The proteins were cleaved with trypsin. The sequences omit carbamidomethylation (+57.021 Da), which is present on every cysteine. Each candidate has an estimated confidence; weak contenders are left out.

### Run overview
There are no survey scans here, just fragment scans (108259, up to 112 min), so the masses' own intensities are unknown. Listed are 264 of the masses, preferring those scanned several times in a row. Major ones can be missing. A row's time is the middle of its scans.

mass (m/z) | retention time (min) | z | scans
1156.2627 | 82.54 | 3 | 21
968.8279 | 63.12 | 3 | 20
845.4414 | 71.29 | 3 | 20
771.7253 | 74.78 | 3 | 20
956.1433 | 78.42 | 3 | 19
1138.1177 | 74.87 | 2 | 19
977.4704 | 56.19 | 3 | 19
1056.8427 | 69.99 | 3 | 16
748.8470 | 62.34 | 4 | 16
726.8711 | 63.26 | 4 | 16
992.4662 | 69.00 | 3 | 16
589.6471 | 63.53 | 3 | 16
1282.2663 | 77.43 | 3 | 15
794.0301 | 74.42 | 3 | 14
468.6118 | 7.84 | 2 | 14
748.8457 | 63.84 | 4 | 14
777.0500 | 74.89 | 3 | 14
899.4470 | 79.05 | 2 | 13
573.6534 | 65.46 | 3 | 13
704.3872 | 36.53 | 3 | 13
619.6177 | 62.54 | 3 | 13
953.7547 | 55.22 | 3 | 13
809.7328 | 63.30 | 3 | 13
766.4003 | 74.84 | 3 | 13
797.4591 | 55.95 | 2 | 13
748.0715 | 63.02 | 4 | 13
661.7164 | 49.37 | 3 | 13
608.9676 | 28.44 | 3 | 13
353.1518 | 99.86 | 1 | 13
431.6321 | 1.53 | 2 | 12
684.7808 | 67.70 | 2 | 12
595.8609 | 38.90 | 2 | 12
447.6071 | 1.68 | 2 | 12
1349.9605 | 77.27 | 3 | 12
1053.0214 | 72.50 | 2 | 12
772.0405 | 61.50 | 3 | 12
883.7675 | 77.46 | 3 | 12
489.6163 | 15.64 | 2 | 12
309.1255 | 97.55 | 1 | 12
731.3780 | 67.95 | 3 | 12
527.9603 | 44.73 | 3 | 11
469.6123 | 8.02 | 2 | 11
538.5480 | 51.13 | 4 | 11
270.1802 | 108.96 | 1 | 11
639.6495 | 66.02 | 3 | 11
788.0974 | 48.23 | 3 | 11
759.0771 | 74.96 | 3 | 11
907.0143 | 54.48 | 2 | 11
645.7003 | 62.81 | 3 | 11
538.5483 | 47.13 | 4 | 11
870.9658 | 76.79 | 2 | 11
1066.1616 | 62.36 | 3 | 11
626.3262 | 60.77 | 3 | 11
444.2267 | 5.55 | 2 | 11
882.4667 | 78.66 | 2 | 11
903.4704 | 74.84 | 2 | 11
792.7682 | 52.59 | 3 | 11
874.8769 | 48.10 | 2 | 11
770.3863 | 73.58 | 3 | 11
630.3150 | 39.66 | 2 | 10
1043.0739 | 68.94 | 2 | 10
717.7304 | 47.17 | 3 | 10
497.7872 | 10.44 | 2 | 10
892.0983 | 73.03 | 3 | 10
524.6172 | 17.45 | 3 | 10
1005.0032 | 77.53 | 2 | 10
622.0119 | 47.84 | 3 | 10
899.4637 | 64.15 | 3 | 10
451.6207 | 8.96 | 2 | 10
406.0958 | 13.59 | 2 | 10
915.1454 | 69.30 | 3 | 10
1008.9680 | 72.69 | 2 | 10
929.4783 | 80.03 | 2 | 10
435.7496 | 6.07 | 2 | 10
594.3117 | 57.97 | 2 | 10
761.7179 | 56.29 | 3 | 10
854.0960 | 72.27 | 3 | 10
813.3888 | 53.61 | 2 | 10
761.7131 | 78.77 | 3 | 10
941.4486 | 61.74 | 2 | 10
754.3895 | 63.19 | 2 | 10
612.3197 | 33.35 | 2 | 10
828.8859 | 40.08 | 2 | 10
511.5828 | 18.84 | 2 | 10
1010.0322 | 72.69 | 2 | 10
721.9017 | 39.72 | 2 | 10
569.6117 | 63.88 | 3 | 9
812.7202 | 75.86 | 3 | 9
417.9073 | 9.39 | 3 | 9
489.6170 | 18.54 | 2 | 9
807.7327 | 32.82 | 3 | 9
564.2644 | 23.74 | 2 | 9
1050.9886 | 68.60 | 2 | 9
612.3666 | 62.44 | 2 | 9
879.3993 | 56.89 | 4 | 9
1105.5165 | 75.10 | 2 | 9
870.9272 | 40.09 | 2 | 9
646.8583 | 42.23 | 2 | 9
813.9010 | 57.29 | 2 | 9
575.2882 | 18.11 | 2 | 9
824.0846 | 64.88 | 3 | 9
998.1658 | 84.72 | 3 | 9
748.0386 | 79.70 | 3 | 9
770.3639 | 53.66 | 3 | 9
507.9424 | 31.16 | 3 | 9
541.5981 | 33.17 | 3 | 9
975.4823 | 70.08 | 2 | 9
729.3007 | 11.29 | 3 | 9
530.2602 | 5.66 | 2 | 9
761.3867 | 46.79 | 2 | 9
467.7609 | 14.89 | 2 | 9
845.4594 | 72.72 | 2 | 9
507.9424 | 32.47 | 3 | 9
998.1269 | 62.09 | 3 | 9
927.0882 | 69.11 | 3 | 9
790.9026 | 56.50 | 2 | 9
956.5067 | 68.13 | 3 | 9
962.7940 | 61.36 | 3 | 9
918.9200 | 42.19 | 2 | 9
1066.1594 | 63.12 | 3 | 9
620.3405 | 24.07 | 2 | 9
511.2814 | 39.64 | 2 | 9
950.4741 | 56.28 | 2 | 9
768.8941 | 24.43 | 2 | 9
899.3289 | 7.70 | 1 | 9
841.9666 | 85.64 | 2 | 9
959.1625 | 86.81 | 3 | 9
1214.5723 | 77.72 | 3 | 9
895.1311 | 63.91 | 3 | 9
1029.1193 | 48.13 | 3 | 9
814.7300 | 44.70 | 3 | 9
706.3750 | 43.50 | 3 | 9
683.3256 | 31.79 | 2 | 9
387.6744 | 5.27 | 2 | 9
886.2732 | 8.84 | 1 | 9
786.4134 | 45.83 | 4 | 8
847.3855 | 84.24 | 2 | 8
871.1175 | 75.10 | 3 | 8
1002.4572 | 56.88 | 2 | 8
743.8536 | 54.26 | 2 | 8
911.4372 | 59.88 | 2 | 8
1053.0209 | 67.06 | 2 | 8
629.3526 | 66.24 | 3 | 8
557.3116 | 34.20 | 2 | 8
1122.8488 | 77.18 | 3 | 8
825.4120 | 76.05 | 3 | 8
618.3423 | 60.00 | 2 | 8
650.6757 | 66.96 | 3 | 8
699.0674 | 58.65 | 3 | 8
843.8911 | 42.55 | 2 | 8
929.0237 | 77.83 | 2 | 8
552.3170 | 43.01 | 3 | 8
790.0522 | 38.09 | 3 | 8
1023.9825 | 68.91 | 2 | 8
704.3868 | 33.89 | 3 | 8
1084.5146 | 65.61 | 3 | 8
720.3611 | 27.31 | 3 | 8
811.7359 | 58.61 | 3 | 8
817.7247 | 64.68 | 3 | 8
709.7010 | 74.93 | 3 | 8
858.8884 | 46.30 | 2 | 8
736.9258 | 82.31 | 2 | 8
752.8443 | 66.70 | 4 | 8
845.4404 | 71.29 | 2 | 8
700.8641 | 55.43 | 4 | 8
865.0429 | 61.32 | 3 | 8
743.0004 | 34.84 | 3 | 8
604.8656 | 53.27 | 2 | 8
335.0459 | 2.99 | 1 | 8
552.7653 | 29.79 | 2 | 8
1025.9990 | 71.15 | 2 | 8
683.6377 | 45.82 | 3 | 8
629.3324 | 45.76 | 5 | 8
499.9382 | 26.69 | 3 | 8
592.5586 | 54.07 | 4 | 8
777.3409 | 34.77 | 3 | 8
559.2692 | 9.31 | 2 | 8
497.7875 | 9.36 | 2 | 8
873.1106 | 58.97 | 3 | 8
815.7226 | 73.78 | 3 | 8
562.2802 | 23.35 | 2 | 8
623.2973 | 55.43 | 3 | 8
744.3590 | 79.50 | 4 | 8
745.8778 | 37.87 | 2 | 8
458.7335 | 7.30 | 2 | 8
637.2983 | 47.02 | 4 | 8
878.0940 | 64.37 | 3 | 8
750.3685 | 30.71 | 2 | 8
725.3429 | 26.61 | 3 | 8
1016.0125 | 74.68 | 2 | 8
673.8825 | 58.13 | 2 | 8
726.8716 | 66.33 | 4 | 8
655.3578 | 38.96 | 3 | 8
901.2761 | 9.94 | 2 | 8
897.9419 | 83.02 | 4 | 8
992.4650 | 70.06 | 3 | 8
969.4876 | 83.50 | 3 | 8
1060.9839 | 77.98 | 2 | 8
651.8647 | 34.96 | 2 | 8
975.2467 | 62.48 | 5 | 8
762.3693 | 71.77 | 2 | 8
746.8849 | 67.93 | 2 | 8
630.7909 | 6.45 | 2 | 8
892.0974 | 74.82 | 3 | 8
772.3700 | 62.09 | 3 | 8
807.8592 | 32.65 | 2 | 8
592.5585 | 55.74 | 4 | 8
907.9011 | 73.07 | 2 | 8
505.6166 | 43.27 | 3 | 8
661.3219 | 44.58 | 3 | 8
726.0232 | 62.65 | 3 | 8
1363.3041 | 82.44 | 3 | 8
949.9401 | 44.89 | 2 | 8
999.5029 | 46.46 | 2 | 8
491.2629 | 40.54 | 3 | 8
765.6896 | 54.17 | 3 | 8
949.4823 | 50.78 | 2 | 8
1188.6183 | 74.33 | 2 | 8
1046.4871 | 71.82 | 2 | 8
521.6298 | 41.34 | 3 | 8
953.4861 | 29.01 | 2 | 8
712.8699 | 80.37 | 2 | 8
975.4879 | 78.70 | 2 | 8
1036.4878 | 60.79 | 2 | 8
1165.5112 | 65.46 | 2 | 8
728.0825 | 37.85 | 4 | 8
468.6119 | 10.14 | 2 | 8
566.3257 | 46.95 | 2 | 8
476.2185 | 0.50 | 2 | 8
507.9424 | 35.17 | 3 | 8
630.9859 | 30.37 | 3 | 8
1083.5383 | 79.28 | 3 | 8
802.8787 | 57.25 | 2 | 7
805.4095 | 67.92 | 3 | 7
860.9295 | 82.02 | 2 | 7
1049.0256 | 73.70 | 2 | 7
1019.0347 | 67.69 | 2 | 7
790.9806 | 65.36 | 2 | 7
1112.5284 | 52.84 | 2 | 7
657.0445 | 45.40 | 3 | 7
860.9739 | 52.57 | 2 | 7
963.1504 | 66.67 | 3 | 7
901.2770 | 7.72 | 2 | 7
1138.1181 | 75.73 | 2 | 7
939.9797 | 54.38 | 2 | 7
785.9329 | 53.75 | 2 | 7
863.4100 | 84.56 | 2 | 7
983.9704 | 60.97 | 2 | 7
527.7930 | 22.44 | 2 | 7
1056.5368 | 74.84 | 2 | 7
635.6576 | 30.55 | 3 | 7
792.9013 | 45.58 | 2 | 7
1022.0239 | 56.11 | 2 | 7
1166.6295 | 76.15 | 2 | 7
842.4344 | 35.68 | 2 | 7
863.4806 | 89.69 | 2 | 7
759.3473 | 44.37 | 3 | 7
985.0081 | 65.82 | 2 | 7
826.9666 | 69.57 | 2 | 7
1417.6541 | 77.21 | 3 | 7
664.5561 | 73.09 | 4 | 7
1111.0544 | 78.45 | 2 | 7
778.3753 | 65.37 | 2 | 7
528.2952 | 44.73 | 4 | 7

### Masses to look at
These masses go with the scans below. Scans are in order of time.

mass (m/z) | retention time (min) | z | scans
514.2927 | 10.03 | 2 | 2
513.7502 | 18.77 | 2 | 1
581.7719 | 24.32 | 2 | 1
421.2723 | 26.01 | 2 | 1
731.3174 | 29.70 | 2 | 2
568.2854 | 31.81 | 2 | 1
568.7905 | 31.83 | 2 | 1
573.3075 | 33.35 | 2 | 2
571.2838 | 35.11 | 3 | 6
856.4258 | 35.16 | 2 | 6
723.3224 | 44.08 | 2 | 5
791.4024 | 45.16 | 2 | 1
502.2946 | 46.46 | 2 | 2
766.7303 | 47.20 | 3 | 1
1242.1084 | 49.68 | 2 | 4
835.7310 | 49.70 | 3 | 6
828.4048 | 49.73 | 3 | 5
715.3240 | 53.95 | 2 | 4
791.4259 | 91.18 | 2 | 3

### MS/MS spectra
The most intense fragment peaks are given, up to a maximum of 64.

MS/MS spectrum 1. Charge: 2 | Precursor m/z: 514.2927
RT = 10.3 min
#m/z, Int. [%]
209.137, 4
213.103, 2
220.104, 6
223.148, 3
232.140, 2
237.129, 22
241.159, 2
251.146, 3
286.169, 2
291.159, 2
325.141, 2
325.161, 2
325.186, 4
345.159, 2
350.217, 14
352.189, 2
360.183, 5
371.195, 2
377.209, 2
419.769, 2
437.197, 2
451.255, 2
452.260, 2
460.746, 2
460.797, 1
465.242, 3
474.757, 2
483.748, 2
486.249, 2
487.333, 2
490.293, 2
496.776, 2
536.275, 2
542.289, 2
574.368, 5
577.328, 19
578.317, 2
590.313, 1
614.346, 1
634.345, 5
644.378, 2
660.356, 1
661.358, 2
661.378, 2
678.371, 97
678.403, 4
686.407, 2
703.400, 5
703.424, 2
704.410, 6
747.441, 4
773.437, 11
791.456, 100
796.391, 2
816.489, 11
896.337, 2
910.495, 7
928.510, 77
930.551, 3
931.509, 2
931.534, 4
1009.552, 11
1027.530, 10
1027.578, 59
Peptide call: VHITSITTR
Estimated probability: 0.99
Peak annotations:
a2+: 209.14
b2+: 237.13
internal HI: 251.15
b3+: 350.22
y3-NH3+: 360.18
y3+: 377.21
b4+: 451.26
y4+: 490.29
y5+: 577.33
y6-H2O+: 660.36
y6+: 678.37
y7-H2O+: 773.44
y7+: 791.46
y8-H2O+: 910.50
y8+: 928.51
precursor+: 1027.58

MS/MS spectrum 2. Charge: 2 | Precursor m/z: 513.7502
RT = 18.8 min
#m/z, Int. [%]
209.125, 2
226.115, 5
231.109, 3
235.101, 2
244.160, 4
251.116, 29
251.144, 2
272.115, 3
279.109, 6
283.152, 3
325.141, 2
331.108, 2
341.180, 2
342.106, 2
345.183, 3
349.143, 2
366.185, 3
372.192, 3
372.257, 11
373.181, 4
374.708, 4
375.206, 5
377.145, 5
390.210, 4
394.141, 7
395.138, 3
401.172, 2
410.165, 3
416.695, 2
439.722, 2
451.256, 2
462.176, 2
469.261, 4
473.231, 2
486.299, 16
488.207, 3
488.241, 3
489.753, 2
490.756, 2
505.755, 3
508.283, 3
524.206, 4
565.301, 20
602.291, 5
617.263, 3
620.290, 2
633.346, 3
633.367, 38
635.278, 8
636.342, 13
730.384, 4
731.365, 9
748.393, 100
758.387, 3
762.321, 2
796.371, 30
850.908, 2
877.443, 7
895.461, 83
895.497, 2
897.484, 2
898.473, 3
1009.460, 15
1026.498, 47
Peptide call: MFDFNKPK
Estimated probability: 0.99
Peak annotations:
a2+: 251.12
y6-NH3++: 366.19
y3+: 372.26
internal DFN: 377.15
internal FNK: 390.21
b3+: 394.14
internal FDF: 410.17
y7-NH3++: 439.72
y4+: 486.30
internal FDFN: 524.21
y5+: 633.37
y6-H2O+: 730.38
y6-NH3+: 731.37
y6+: 748.39
y7-H2O+: 877.44
y7+: 895.46
precursor+: 1026.50

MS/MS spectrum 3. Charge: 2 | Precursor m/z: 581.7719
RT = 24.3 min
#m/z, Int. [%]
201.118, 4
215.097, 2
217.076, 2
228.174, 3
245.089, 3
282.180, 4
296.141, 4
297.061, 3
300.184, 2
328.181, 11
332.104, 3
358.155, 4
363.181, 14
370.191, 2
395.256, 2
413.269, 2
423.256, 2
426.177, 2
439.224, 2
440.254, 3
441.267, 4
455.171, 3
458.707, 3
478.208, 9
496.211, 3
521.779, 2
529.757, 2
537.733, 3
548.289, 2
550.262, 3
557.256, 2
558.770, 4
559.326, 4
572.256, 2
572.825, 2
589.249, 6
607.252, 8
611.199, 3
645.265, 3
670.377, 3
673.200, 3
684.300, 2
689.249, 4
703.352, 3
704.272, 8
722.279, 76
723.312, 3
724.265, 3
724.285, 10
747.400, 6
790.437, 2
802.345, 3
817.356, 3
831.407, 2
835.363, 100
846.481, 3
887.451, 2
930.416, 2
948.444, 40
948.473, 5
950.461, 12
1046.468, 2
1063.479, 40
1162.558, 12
Peptide call: VDILDEDSEK
Estimated probability: 0.99
Peak annotations:
b2+: 215.10
a3+: 300.18
b3+: 328.18
internal EDS: 332.10
y3+: 363.18
b4-H2O+: 423.26
b4+: 441.27
y4+: 478.21
y5-H2O+: 589.25
y5+: 607.25
y6-H2O+: 704.27
y6+: 722.28
y7-H2O+: 817.36
y7+: 835.36
y8+: 948.44
y9+: 1063.48

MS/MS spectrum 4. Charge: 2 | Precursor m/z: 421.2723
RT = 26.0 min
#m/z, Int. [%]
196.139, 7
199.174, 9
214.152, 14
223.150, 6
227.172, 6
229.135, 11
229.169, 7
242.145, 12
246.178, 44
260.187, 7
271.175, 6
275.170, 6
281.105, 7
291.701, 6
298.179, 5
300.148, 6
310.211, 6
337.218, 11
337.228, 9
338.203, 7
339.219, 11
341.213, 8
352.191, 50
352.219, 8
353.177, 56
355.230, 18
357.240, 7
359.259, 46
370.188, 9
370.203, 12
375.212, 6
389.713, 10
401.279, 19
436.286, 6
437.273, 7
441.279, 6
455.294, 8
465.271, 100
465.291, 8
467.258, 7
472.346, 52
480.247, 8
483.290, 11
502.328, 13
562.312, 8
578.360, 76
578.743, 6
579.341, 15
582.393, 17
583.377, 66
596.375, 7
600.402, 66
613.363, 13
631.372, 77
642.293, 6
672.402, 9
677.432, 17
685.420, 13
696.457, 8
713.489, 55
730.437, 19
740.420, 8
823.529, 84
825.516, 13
Peptide call: QLQIIVK
Estimated probability: 0.99
Peak annotations:
a2+: 214.15
internal II: 227.17
b2+: 242.15
y2+: 246.18
b3-H2O+: 352.19
b3-NH3+: 353.18
internal LQI: 355.23
y6++: 357.24
y3+: 359.26
b3+: 370.20
a4+: 455.29
b4-H2O+: 465.29
y4+: 472.35
b4+: 483.29
b5-H2O+: 578.36
b5-NH3+: 579.34
y5-NH3+: 583.38
b5+: 596.38
y5+: 600.40
b6-H2O+: 677.43
y6-NH3+: 696.46
y6+: 713.49

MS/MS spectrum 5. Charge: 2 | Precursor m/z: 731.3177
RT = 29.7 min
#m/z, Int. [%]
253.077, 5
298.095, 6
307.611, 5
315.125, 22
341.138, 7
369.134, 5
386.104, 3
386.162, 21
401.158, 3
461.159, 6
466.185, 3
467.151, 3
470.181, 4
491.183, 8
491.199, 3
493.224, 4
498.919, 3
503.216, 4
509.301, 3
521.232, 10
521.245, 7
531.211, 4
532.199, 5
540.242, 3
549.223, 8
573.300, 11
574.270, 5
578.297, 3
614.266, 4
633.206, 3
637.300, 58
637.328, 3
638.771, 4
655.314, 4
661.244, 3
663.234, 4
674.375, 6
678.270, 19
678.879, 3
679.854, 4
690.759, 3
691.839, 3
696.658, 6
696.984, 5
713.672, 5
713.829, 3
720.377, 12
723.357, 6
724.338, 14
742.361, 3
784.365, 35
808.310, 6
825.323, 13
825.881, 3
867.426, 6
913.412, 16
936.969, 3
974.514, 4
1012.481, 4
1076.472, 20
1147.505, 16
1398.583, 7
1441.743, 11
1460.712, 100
Peptide call: ANEAYEFPM[Oxidation]M[Oxidation]VK
Estimated probability: 0.99
Peak annotations:
b3-NH3+: 298.10
b3+: 315.13
b4-NH3+: 369.13
b4+: 386.16
a5+: 521.23
b5-H2O+: 531.21
b5-NH3+: 532.20
y4+: 540.24
b5+: 549.22
y5-CH4SO+: 573.30
y9++: 574.27
y5+: 637.30
y10++: 638.77
b6-NH3+: 661.24
b6+: 678.27
y6+: 784.37
b7-NH3+: 808.31
b7+: 825.32
y7+: 913.41
y8+: 1076.47
y9+: 1147.51

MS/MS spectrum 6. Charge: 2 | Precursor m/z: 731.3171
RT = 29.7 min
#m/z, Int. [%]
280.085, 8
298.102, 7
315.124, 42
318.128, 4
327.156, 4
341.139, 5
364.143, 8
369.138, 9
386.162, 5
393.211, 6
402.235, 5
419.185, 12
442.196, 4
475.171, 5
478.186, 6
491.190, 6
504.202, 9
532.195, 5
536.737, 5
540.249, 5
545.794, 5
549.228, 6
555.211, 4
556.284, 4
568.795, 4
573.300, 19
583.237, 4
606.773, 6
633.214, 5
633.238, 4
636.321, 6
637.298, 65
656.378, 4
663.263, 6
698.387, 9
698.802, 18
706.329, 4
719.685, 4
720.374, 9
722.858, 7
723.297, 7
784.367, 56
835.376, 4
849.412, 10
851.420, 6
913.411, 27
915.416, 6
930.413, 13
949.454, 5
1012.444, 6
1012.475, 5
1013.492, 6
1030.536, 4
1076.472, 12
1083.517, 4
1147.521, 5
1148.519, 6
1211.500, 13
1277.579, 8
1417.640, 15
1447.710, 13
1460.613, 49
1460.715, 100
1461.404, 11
The same precursor as scan 5 and at about the same time. The peaks in common include scan 5's b4+, b5+, y4+, y5+, y6+, y7+, y8+ and y9+.
Peptide call: ANEAYEFPM[Oxidation]M[Oxidation]VK
Estimated probability: 0.99
Peak annotations:
b3-NH3+: 298.10
b3+: 315.12
b4-NH3+: 369.14
b4+: 386.16
y3+: 393.21
internal NEAY: 478.19
b5-NH3+: 532.20
y4+: 540.25
b5+: 549.23
y5-CH4SO+: 573.30
y5+: 637.30
y6-CH4SO+: 720.37
y6+: 784.37
y7-CH4SO+: 849.41
y7+: 913.41
y8-CH4SO+: 1012.48
y8+: 1076.47
y9-CH4SO+: 1083.52
y9+: 1147.52
y9+ M+1: 1148.52

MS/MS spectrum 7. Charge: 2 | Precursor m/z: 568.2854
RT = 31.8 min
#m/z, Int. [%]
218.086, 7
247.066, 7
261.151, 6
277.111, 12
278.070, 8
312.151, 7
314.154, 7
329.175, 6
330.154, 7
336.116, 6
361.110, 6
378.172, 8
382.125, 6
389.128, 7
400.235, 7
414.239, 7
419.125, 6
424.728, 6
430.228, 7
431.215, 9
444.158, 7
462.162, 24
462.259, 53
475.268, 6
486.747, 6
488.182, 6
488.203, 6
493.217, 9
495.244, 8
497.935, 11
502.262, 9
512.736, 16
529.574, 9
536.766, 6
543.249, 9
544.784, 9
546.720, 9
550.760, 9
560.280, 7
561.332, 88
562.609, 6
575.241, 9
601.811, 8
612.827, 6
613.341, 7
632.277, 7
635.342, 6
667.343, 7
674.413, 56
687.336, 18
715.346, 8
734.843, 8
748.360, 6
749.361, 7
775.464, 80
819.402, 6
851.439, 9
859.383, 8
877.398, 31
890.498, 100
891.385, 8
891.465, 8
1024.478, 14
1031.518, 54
Peptide call: NMDTLVSTVR
Estimated probability: 0.99
Peak annotations:
b3+: 361.11
b4-H2O+: 444.16
b4+: 462.16
y4+: 462.26
y9-H2O++: 502.26
y5+: 561.33
b5+: 575.24
y6+: 674.41
y7+: 775.46
y8+: 890.50

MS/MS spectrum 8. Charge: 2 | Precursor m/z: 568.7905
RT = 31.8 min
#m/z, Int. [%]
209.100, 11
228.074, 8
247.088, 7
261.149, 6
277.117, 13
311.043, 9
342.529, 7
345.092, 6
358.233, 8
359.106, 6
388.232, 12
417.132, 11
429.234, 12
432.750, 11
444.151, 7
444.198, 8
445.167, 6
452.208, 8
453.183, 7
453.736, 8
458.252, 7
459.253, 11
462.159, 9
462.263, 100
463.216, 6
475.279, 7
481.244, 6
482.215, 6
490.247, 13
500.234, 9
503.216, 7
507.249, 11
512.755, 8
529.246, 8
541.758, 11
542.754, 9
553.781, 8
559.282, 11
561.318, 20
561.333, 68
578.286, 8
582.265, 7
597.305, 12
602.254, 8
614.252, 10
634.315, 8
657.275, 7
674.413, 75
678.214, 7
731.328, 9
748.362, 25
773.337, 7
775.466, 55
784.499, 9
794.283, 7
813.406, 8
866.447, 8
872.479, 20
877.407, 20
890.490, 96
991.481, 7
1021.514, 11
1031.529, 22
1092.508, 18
Peptide call: NMDTLVSTVR picked at isotope +1
Estimated probability: 0.99
Peak annotations:
y7++: 388.23
internal DTLV: 429.23
b4-H2O+: 444.15
b4+: 462.16
y4+: 462.26
precursor-H2O++: 559.28
y5+: 561.33
b6-NH3+: 657.28
y6+: 674.41
y7+: 775.47
y8-H2O+: 872.48
y8+: 890.49
y9+: 1021.51

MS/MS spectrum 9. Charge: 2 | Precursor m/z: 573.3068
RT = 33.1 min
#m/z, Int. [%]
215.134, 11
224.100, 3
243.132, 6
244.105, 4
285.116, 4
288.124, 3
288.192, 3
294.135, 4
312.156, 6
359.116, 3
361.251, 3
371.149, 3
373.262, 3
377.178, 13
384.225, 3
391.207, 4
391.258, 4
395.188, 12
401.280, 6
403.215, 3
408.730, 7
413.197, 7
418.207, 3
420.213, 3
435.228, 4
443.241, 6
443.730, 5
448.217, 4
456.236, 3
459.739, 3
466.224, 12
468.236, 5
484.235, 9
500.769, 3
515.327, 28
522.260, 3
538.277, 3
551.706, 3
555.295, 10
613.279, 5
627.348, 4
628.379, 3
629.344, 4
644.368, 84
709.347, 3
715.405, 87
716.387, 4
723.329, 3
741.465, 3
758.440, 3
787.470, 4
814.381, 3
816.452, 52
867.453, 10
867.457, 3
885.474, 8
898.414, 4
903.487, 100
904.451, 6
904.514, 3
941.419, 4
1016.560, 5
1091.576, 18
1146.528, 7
Peptide call: ELSTAENILR
Estimated probability: 0.99
Peak annotations:
b2+: 243.13
b3-H2O+: 312.16
y7++: 408.73
b4-H2O+: 413.20
y8-H2O++: 443.24
y8-NH3++: 443.73
b5-H2O+: 484.24
y4+: 515.33
b6-H2O+: 613.28
y5-NH3+: 627.35
y5+: 644.37
y6+: 715.41
y7+: 816.45
y8-H2O+: 885.47
y8+: 903.49
y9+: 1016.56

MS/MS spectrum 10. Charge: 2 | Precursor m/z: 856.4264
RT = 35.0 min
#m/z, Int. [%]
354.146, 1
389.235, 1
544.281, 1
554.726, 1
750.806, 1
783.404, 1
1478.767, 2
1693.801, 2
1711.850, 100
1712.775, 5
Peptide call: KWTGAAYTVETDIEK
Estimated probability: 0.60
Next best: another sequence or form - 0.40
Peak annotations:
y3+: 389.24
b5+: 544.28
precursor+: 1711.85

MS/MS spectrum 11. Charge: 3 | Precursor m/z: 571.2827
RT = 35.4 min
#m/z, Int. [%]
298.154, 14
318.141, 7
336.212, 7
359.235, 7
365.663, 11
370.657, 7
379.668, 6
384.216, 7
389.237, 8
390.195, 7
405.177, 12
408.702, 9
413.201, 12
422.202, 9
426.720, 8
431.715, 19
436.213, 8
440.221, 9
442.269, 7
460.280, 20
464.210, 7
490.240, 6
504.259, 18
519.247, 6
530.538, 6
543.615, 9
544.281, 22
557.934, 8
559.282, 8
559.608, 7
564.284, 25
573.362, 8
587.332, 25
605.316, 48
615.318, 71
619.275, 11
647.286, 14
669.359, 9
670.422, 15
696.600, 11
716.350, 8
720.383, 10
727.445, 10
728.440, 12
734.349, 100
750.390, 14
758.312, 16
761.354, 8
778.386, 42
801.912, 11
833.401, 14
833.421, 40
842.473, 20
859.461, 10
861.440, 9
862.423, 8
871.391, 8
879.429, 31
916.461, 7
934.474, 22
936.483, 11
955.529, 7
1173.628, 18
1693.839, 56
Peptide call: KWTGAAYTVETDIEK
Estimated probability: 0.99
Peak annotations:
b2-NH3+: 298.15
y3+: 389.24
y7-NH3++: 408.70
b8-NH3++: 431.72
b8++: 440.22
y4+: 504.26
b5+: 544.28
y5+: 605.32
b6+: 615.32
y6-H2O+: 716.35
y6+: 734.35
a7+: 750.39
b7-NH3+: 761.35
b7+: 778.39
y7+: 833.42
b8-H2O+: 861.44
b8-NH3+: 862.42
b8+: 879.43
y8-H2O+: 916.46
y8+: 934.47
Probably co-isolated: FSHSGNQLDGPITALR/3 at m/z 571.62, with y3+ 359.24, y6+ 670.42, y7+ 727.45, b7+ 758.31, y8+ 842.47

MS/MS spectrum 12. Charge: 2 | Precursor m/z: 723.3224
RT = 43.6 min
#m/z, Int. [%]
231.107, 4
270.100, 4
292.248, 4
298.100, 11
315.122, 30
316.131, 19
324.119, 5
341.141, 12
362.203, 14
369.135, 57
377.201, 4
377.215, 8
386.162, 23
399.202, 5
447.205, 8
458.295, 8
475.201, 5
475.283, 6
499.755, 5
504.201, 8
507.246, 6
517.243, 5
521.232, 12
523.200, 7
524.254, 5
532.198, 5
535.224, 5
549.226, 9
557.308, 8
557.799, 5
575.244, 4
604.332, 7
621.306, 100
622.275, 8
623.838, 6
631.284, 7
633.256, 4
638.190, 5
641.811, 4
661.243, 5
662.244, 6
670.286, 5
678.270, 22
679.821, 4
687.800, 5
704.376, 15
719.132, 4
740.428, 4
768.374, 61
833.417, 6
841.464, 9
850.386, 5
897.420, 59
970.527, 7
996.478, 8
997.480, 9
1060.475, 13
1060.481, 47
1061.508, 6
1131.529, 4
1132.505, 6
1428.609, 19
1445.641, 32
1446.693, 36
Relative to scan 6, this peptide measures about 15.99 Da lighter. Recurring here: scan 6's b3+, b4+ and b5+. Shifted by that mass: scan 6's y3+ to 377.22, y4+ to 524.25, y5+ to 621.31, y6+ to 768.37, y7+ to 897.42.
Peptide call: ANEAYEFPM[Oxidation]MVK
Estimated probability: 0.70
Next best: ANEAYEFPMM[Oxidation]VK - 0.25
Peak annotations for the leading candidate:
b3-NH3+: 298.10
b3+: 315.12
b4-NH3+: 369.14
y3+: 377.22
b4+: 386.16
internal PM[Oxidation]MV: 475.20
a5+: 521.23
internal FPM[Oxidation]M: 523.20
y4+: 524.25
b5-NH3+: 532.20
b5+: 549.23
y5-CH4SO+: 557.31
y5+: 621.31
y10-NH3++: 622.28
b6-NH3+: 661.24
b6+: 678.27
y11++: 687.80
y6-CH4SO+: 704.38
y6+: 768.37
y7-CH4SO+: 833.42
y7+: 897.42
y8-CH4SO+: 996.48
y8-CH4SO+ M+1: 997.48
y8+: 1060.48
y9+: 1131.53
precursor+: 1445.64

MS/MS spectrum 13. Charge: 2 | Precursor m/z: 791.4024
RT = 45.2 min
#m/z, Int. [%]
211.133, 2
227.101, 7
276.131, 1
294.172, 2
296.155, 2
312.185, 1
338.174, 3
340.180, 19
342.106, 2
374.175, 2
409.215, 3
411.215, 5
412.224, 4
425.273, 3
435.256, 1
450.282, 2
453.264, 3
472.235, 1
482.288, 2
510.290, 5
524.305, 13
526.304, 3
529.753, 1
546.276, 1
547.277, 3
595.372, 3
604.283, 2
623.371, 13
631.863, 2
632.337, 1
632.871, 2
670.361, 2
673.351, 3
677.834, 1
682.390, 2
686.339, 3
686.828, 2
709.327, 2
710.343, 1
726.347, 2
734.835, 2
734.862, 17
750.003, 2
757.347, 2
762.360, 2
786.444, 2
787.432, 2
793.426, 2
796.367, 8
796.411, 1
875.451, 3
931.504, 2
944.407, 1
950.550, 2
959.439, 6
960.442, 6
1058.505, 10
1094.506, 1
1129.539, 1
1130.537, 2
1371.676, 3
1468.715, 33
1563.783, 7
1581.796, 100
Peptide call: LPEIAVYSYHAYR
Estimated probability: 0.99
Peak annotations:
internal PE: 227.10
b3+: 340.18
y3+: 409.22
a4+: 425.27
b4-H2O+: 435.26
b4+: 453.26
internal PEIAV: 510.29
b5+: 524.31
y8++: 529.75
y4+: 546.28
b6+: 623.37
internal PEIAVY: 673.35
y11-NH3++: 677.83
y11++: 686.34
y12-NH3++: 726.35
y12++: 734.86
b7+: 786.44
y6+: 796.37
y7+: 959.44
y7+ M+1: 960.44
y8+: 1058.51
y9+: 1129.54
y11+: 1371.68
y12+: 1468.72
precursor+: 1581.80

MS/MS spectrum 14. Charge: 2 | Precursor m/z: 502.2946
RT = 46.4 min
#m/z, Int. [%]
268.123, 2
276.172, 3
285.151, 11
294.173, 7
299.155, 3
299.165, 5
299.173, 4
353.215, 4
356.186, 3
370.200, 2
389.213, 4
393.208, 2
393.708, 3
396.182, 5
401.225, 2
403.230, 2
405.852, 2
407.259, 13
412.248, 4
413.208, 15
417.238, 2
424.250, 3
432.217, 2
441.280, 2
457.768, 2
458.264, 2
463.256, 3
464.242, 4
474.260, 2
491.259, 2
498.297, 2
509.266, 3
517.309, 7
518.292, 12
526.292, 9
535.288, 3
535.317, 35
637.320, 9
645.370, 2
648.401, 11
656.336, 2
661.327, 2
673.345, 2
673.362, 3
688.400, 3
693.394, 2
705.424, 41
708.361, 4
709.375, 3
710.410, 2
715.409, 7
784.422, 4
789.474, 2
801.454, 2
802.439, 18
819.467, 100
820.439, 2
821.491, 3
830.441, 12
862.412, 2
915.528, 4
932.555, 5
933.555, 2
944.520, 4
Peptide call: ALNGIQIFK
Estimated probability: 0.99
Peak annotations:
internal LNG: 285.15
y2+: 294.17
b3+: 299.17
y6++: 353.22
b4+: 356.19
internal QIF: 389.21
y3+: 407.26
internal GIQI: 412.25
internal NGIQ: 413.21
y8-NH3++: 458.26
y4-H2O+: 517.31
y4-NH3+: 518.29
y4+: 535.32
y5+: 648.40
y6-NH3+: 688.40
b7-NH3+: 693.39
y6+: 705.42
b7+: 710.41
y7-NH3+: 802.44
y7+: 819.47
y8-NH3+: 915.53
y8+: 932.56
y8+ M+1: 933.56

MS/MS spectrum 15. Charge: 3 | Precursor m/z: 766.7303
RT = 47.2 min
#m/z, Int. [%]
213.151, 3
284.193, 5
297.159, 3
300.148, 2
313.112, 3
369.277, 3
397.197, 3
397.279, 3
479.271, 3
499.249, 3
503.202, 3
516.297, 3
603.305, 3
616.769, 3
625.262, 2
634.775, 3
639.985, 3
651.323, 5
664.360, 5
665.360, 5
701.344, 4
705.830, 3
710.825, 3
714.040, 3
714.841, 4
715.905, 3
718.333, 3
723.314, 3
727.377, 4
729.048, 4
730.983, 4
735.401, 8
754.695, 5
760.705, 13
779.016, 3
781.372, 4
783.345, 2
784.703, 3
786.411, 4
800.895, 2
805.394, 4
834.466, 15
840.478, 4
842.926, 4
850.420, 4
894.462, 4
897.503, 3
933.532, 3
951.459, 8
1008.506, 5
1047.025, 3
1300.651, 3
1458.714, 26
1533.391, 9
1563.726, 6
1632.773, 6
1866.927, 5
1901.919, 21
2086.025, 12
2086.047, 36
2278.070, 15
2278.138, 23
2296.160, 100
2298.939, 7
Peptide call: LVAIDSQLGTPSEGKPFGEGPAK
Estimated probability: 0.90
Peak annotations:
b3+: 284.19
b4+: 397.28
internal PSEGK: 499.25
y14++: 701.34
y16++: 786.41
b8+: 840.48
y17++: 850.42
b9+: 897.50
y19++: 951.46
y13+: 1300.65
y15+: 1458.71
y19+: 1901.92
y21+: 2086.05

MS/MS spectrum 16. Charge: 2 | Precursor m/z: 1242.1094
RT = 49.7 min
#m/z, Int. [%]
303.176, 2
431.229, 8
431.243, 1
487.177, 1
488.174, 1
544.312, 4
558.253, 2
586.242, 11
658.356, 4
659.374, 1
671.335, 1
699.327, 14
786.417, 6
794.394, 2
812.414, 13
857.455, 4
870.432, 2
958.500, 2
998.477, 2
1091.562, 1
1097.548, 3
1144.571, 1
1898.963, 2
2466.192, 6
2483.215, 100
Peptide call: DADGQVIIGEVNQDATAQNIQQR
Estimated probability: 0.99
Peak annotations:
y2+: 303.18
y3+: 431.23
b5+: 487.18
y4+: 544.31
a6+: 558.25
b6+: 586.24
y5+: 658.36
a7+: 671.34
b7+: 699.33
y6+: 786.42
b8-H2O+: 794.39
b8+: 812.41
y7+: 857.46
y8+: 958.50
b10+: 998.48
y20++: 1091.56
b11+: 1097.55
y10+: 1144.57

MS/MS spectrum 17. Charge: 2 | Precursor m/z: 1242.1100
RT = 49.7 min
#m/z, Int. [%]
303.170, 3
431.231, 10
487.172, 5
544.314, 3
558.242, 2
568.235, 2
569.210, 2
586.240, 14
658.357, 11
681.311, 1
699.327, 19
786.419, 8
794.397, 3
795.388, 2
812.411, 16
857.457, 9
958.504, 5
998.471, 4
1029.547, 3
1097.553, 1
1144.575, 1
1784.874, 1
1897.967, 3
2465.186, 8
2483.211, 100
The same precursor as scan 16 and at about the same time. Recurring here: that scan's b11+, y3+, y4+, y5+, y6+, y7+, y8+ and y10+.
Peptide call: DADGQVIIGEVNQDATAQNIQQR
Estimated probability: 0.99
Peak annotations:
y3+: 431.23
b5+: 487.17
y4+: 544.31
b6-H2O+: 568.24
b6-NH3+: 569.21
b6+: 586.24
y5+: 658.36
b7-H2O+: 681.31
b7+: 699.33
y6+: 786.42
b8-H2O+: 794.40
b8-NH3+: 795.39
b8+: 812.41
y7+: 857.46
y8+: 958.50
b10+: 998.47
y9+: 1029.55
b11+: 1097.55
y10+: 1144.58
y16+: 1784.87
y17+: 1897.97
precursor+: 2483.21

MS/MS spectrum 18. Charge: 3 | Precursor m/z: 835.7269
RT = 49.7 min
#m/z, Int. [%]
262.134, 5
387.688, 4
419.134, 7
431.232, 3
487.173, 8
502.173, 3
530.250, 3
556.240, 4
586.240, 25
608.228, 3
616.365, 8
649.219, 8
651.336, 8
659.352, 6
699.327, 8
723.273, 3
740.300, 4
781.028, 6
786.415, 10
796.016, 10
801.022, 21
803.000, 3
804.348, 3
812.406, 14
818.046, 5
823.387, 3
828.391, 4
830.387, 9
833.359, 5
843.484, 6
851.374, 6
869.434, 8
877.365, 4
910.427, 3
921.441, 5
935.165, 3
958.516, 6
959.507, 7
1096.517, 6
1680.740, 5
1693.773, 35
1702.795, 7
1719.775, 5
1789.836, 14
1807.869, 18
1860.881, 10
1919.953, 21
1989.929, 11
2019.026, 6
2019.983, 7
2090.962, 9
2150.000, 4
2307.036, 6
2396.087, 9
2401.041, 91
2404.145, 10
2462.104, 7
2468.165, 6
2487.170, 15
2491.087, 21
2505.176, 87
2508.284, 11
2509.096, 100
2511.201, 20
Peptide call: DADGQVIIGEVNQDATAQNIQQR with a sodium ion in place of a proton (+21.982 Da) (unlocalised)
Estimated probability: 0.40
Next best: another sequence or form - 0.60
Peak annotations:
y3+: 431.23
b5+: 487.17
b6+: 586.24
b7+: 699.33
y6+: 786.42
b8+: 812.41
b9+: 869.43
y8+: 958.52
y15+: 1693.77
b17+: 1719.78
y16-NH3+: 1789.84
y17+: 1919.95
y18+: 2019.03
precursor+: 2505.18

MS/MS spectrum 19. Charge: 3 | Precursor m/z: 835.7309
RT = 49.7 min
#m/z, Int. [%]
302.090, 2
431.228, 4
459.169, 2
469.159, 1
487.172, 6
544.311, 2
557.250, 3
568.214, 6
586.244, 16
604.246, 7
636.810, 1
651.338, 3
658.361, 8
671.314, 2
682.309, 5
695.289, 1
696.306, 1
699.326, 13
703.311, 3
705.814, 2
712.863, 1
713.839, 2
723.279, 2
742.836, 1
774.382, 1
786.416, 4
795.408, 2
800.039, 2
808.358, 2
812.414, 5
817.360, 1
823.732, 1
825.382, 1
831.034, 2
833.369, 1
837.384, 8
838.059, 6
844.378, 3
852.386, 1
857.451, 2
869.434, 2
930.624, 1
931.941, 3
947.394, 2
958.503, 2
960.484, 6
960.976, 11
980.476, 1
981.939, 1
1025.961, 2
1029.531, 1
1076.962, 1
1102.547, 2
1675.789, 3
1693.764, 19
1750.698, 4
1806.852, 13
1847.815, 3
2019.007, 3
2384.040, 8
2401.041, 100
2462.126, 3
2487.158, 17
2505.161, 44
Against scan 17, the neutral mass is about 21.97 Da heavier. The peaks in common include scan 17's b8+, y3+, y4+, y5+, y6+, y7+, y8+ and y9+. Moved by the same mass: that scan's y16+ to 1806.85.
Peptide call: DADGQVIIGEVNQDATAQNIQQR, carrying a sodium ion in place of a proton (+21.982 Da) at an undetermined site
Estimated probability: 0.90
Peak annotations:
b3+: 302.09
y3+: 431.23
b5-H2O+: 469.16
b5+: 487.17
y4+: 544.31
b6+: 586.24
y11++: 636.81
y5+: 658.36
b7-NH3+: 682.31
b7+: 699.33
y6+: 786.42
b8+: 812.41
y7+: 857.45
b9+: 869.43
y8+: 958.50
y17++: 960.48
y9+: 1029.53
y20++: 1102.55
y15-H2O+: 1675.79
y15+: 1693.76
y16+: 1806.85
b18+: 1847.82
y18+: 2019.01
precursor+: 2505.16

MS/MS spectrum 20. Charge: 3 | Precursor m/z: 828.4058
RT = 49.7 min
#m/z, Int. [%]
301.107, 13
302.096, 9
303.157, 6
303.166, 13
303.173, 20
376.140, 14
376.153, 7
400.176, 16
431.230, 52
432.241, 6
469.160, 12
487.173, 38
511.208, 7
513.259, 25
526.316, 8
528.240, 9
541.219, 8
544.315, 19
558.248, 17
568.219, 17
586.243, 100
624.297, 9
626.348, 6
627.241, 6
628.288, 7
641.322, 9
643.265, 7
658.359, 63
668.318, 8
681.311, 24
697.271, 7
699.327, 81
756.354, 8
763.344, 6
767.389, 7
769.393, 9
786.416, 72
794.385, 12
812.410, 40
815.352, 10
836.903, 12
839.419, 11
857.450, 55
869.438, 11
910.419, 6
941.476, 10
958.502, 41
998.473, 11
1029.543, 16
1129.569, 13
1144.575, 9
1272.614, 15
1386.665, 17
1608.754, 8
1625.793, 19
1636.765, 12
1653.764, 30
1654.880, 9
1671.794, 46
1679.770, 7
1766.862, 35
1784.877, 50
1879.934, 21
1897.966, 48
Same neutral mass as scan 16, in a different charge state and at about the same time. Shared peaks include scan 16's y2+, y3+, y4+, y5+, y6+, y7+, y8+ and y10+.
Peptide call: DADGQVIIGEVNQDATAQNIQQR
Estimated probability: 0.99
Peak annotations:
b3+: 302.10
y2+: 303.17
y3+: 431.23
b5-H2O+: 469.16
b5+: 487.17
y4+: 544.32
a6+: 558.25
b6+: 586.24
y5-NH3+: 641.32
y5+: 658.36
b7-H2O+: 681.31
b7+: 699.33
y6-NH3+: 769.39
y6+: 786.42
b8+: 812.41
y7+: 857.45
b9+: 869.44
y8-NH3+: 941.48
y8+: 958.50
b10+: 998.47
y9+: 1029.54
y10+: 1144.58
y11+: 1272.61
y12+: 1386.67
b16-H2O+: 1608.75
y15-H2O+: 1653.76
y15+: 1671.79
b17-H2O+: 1679.77
y16-H2O+: 1766.86
y16+: 1784.88
y17-H2O+: 1879.93
y17+: 1897.97

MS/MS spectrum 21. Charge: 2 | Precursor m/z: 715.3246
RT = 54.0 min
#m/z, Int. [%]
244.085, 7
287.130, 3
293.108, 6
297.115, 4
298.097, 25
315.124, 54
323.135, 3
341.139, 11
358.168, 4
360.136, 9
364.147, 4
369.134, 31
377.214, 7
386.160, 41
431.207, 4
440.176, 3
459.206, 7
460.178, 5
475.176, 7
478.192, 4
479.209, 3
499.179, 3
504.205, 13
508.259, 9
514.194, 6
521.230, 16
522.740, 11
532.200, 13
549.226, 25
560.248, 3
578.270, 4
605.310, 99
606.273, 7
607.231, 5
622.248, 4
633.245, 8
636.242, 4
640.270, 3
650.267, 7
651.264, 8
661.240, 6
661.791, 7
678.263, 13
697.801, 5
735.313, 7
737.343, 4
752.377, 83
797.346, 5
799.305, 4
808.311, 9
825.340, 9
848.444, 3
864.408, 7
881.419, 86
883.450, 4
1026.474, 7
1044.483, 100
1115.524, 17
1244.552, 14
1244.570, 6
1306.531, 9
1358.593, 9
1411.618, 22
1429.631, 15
Against scan 6, this peptide measures about 31.98 Da lighter. The peaks in common include that scan's b3+, b4+ and b5+. Shifted by that mass: scan 6's y4+ to 508.26, y5+ to 605.31, y6+ to 752.38, y7+ to 881.42, y8+ to 1044.48.
Peptide call: ANEAYEFPMMVK
Estimated probability: 0.99
Peak annotations:
a3+: 287.13
internal YE: 293.11
b3-H2O+: 297.12
b3-NH3+: 298.10
b3+: 315.12
a4+: 358.17
internal PMM: 360.14
internal EAY: 364.15
b4-NH3+: 369.13
y3+: 377.21
b4+: 386.16
internal YEF: 440.18
internal PMMV: 459.21
internal NEAY: 478.19
y4+: 508.26
a5+: 521.23
y8++: 522.74
b5-NH3+: 532.20
b5+: 549.23
y5+: 605.31
b6-NH3+: 661.24
b6+: 678.26
y6+: 752.38
b7-NH3+: 808.31
b7+: 825.34
y7-NH3+: 864.41
y7+: 881.42
y8-H2O+: 1026.47
y8+: 1044.48
y9+: 1115.52
y10+: 1244.57
y11+: 1358.59
precursor+: 1429.63

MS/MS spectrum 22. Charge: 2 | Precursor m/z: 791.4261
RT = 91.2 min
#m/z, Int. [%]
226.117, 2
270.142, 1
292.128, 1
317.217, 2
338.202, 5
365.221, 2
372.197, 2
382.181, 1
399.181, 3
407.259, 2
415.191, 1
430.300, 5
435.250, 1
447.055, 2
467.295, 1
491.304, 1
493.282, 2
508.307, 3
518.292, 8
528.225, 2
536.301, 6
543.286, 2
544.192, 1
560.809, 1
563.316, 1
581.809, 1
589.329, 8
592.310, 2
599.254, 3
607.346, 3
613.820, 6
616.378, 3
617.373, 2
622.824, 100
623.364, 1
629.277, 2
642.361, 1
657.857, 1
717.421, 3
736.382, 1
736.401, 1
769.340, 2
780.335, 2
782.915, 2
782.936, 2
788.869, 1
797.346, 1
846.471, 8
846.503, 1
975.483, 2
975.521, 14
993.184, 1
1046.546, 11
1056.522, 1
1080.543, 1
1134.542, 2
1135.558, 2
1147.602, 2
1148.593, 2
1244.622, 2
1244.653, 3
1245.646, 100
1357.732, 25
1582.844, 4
Peptide call: [Gln->pyro-Glu]-QILPTAEETWLGLK
Estimated probability: 0.98
Peak annotations:
internal PTA: 270.14
y3+: 317.22
b3+: 338.20
y4+: 430.30
a5+: 508.31
b5-H2O+: 518.29
internal PTAEE: 528.23
b5+: 536.30
b6-H2O+: 589.33
b6+: 607.35
y11-H2O++: 613.82
y5+: 616.38
y11++: 622.82
internal PTAEET: 629.28
y6+: 717.42
b7+: 736.38
precursor-NH3++: 782.92
y7+: 846.47
y8+: 975.52
y9+: 1046.55
b10-H2O+: 1134.54
y10+: 1147.60
y11+: 1244.65
y12+: 1357.73

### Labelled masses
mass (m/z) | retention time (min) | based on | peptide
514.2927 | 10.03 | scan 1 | VHITSITTR
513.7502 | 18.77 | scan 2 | MFDFNKPK
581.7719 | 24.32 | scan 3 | VDILDEDSEK
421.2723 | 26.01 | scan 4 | QLQIIVK
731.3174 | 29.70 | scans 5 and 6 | ANEAYEFPM[Oxidation]M[Oxidation]VK
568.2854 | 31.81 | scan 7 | NMDTLVSTVR
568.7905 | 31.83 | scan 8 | NMDTLVSTVR picked at isotope +1
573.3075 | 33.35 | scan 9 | ELSTAENILR
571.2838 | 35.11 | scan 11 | KWTGAAYTVETDIEK
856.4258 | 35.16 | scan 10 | KWTGAAYTVETDIEK (uncertain)
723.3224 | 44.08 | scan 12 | ANEAYEFPM[Oxidation]MVK (site uncertain)
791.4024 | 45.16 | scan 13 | LPEIAVYSYHAYR
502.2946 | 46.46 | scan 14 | ALNGIQIFK
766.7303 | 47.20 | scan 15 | LVAIDSQLGTPSEGKPFGEGPAK
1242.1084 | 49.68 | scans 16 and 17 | DADGQVIIGEVNQDATAQNIQQR
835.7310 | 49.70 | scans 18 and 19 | DADGQVIIGEVNQDATAQNIQQR, carrying a sodium ion in place of a proton (+21.982 Da) at an undetermined site
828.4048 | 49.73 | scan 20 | DADGQVIIGEVNQDATAQNIQQR
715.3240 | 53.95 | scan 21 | ANEAYEFPMMVK
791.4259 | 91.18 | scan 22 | [Gln->pyro-Glu]-QILPTAEETWLGLK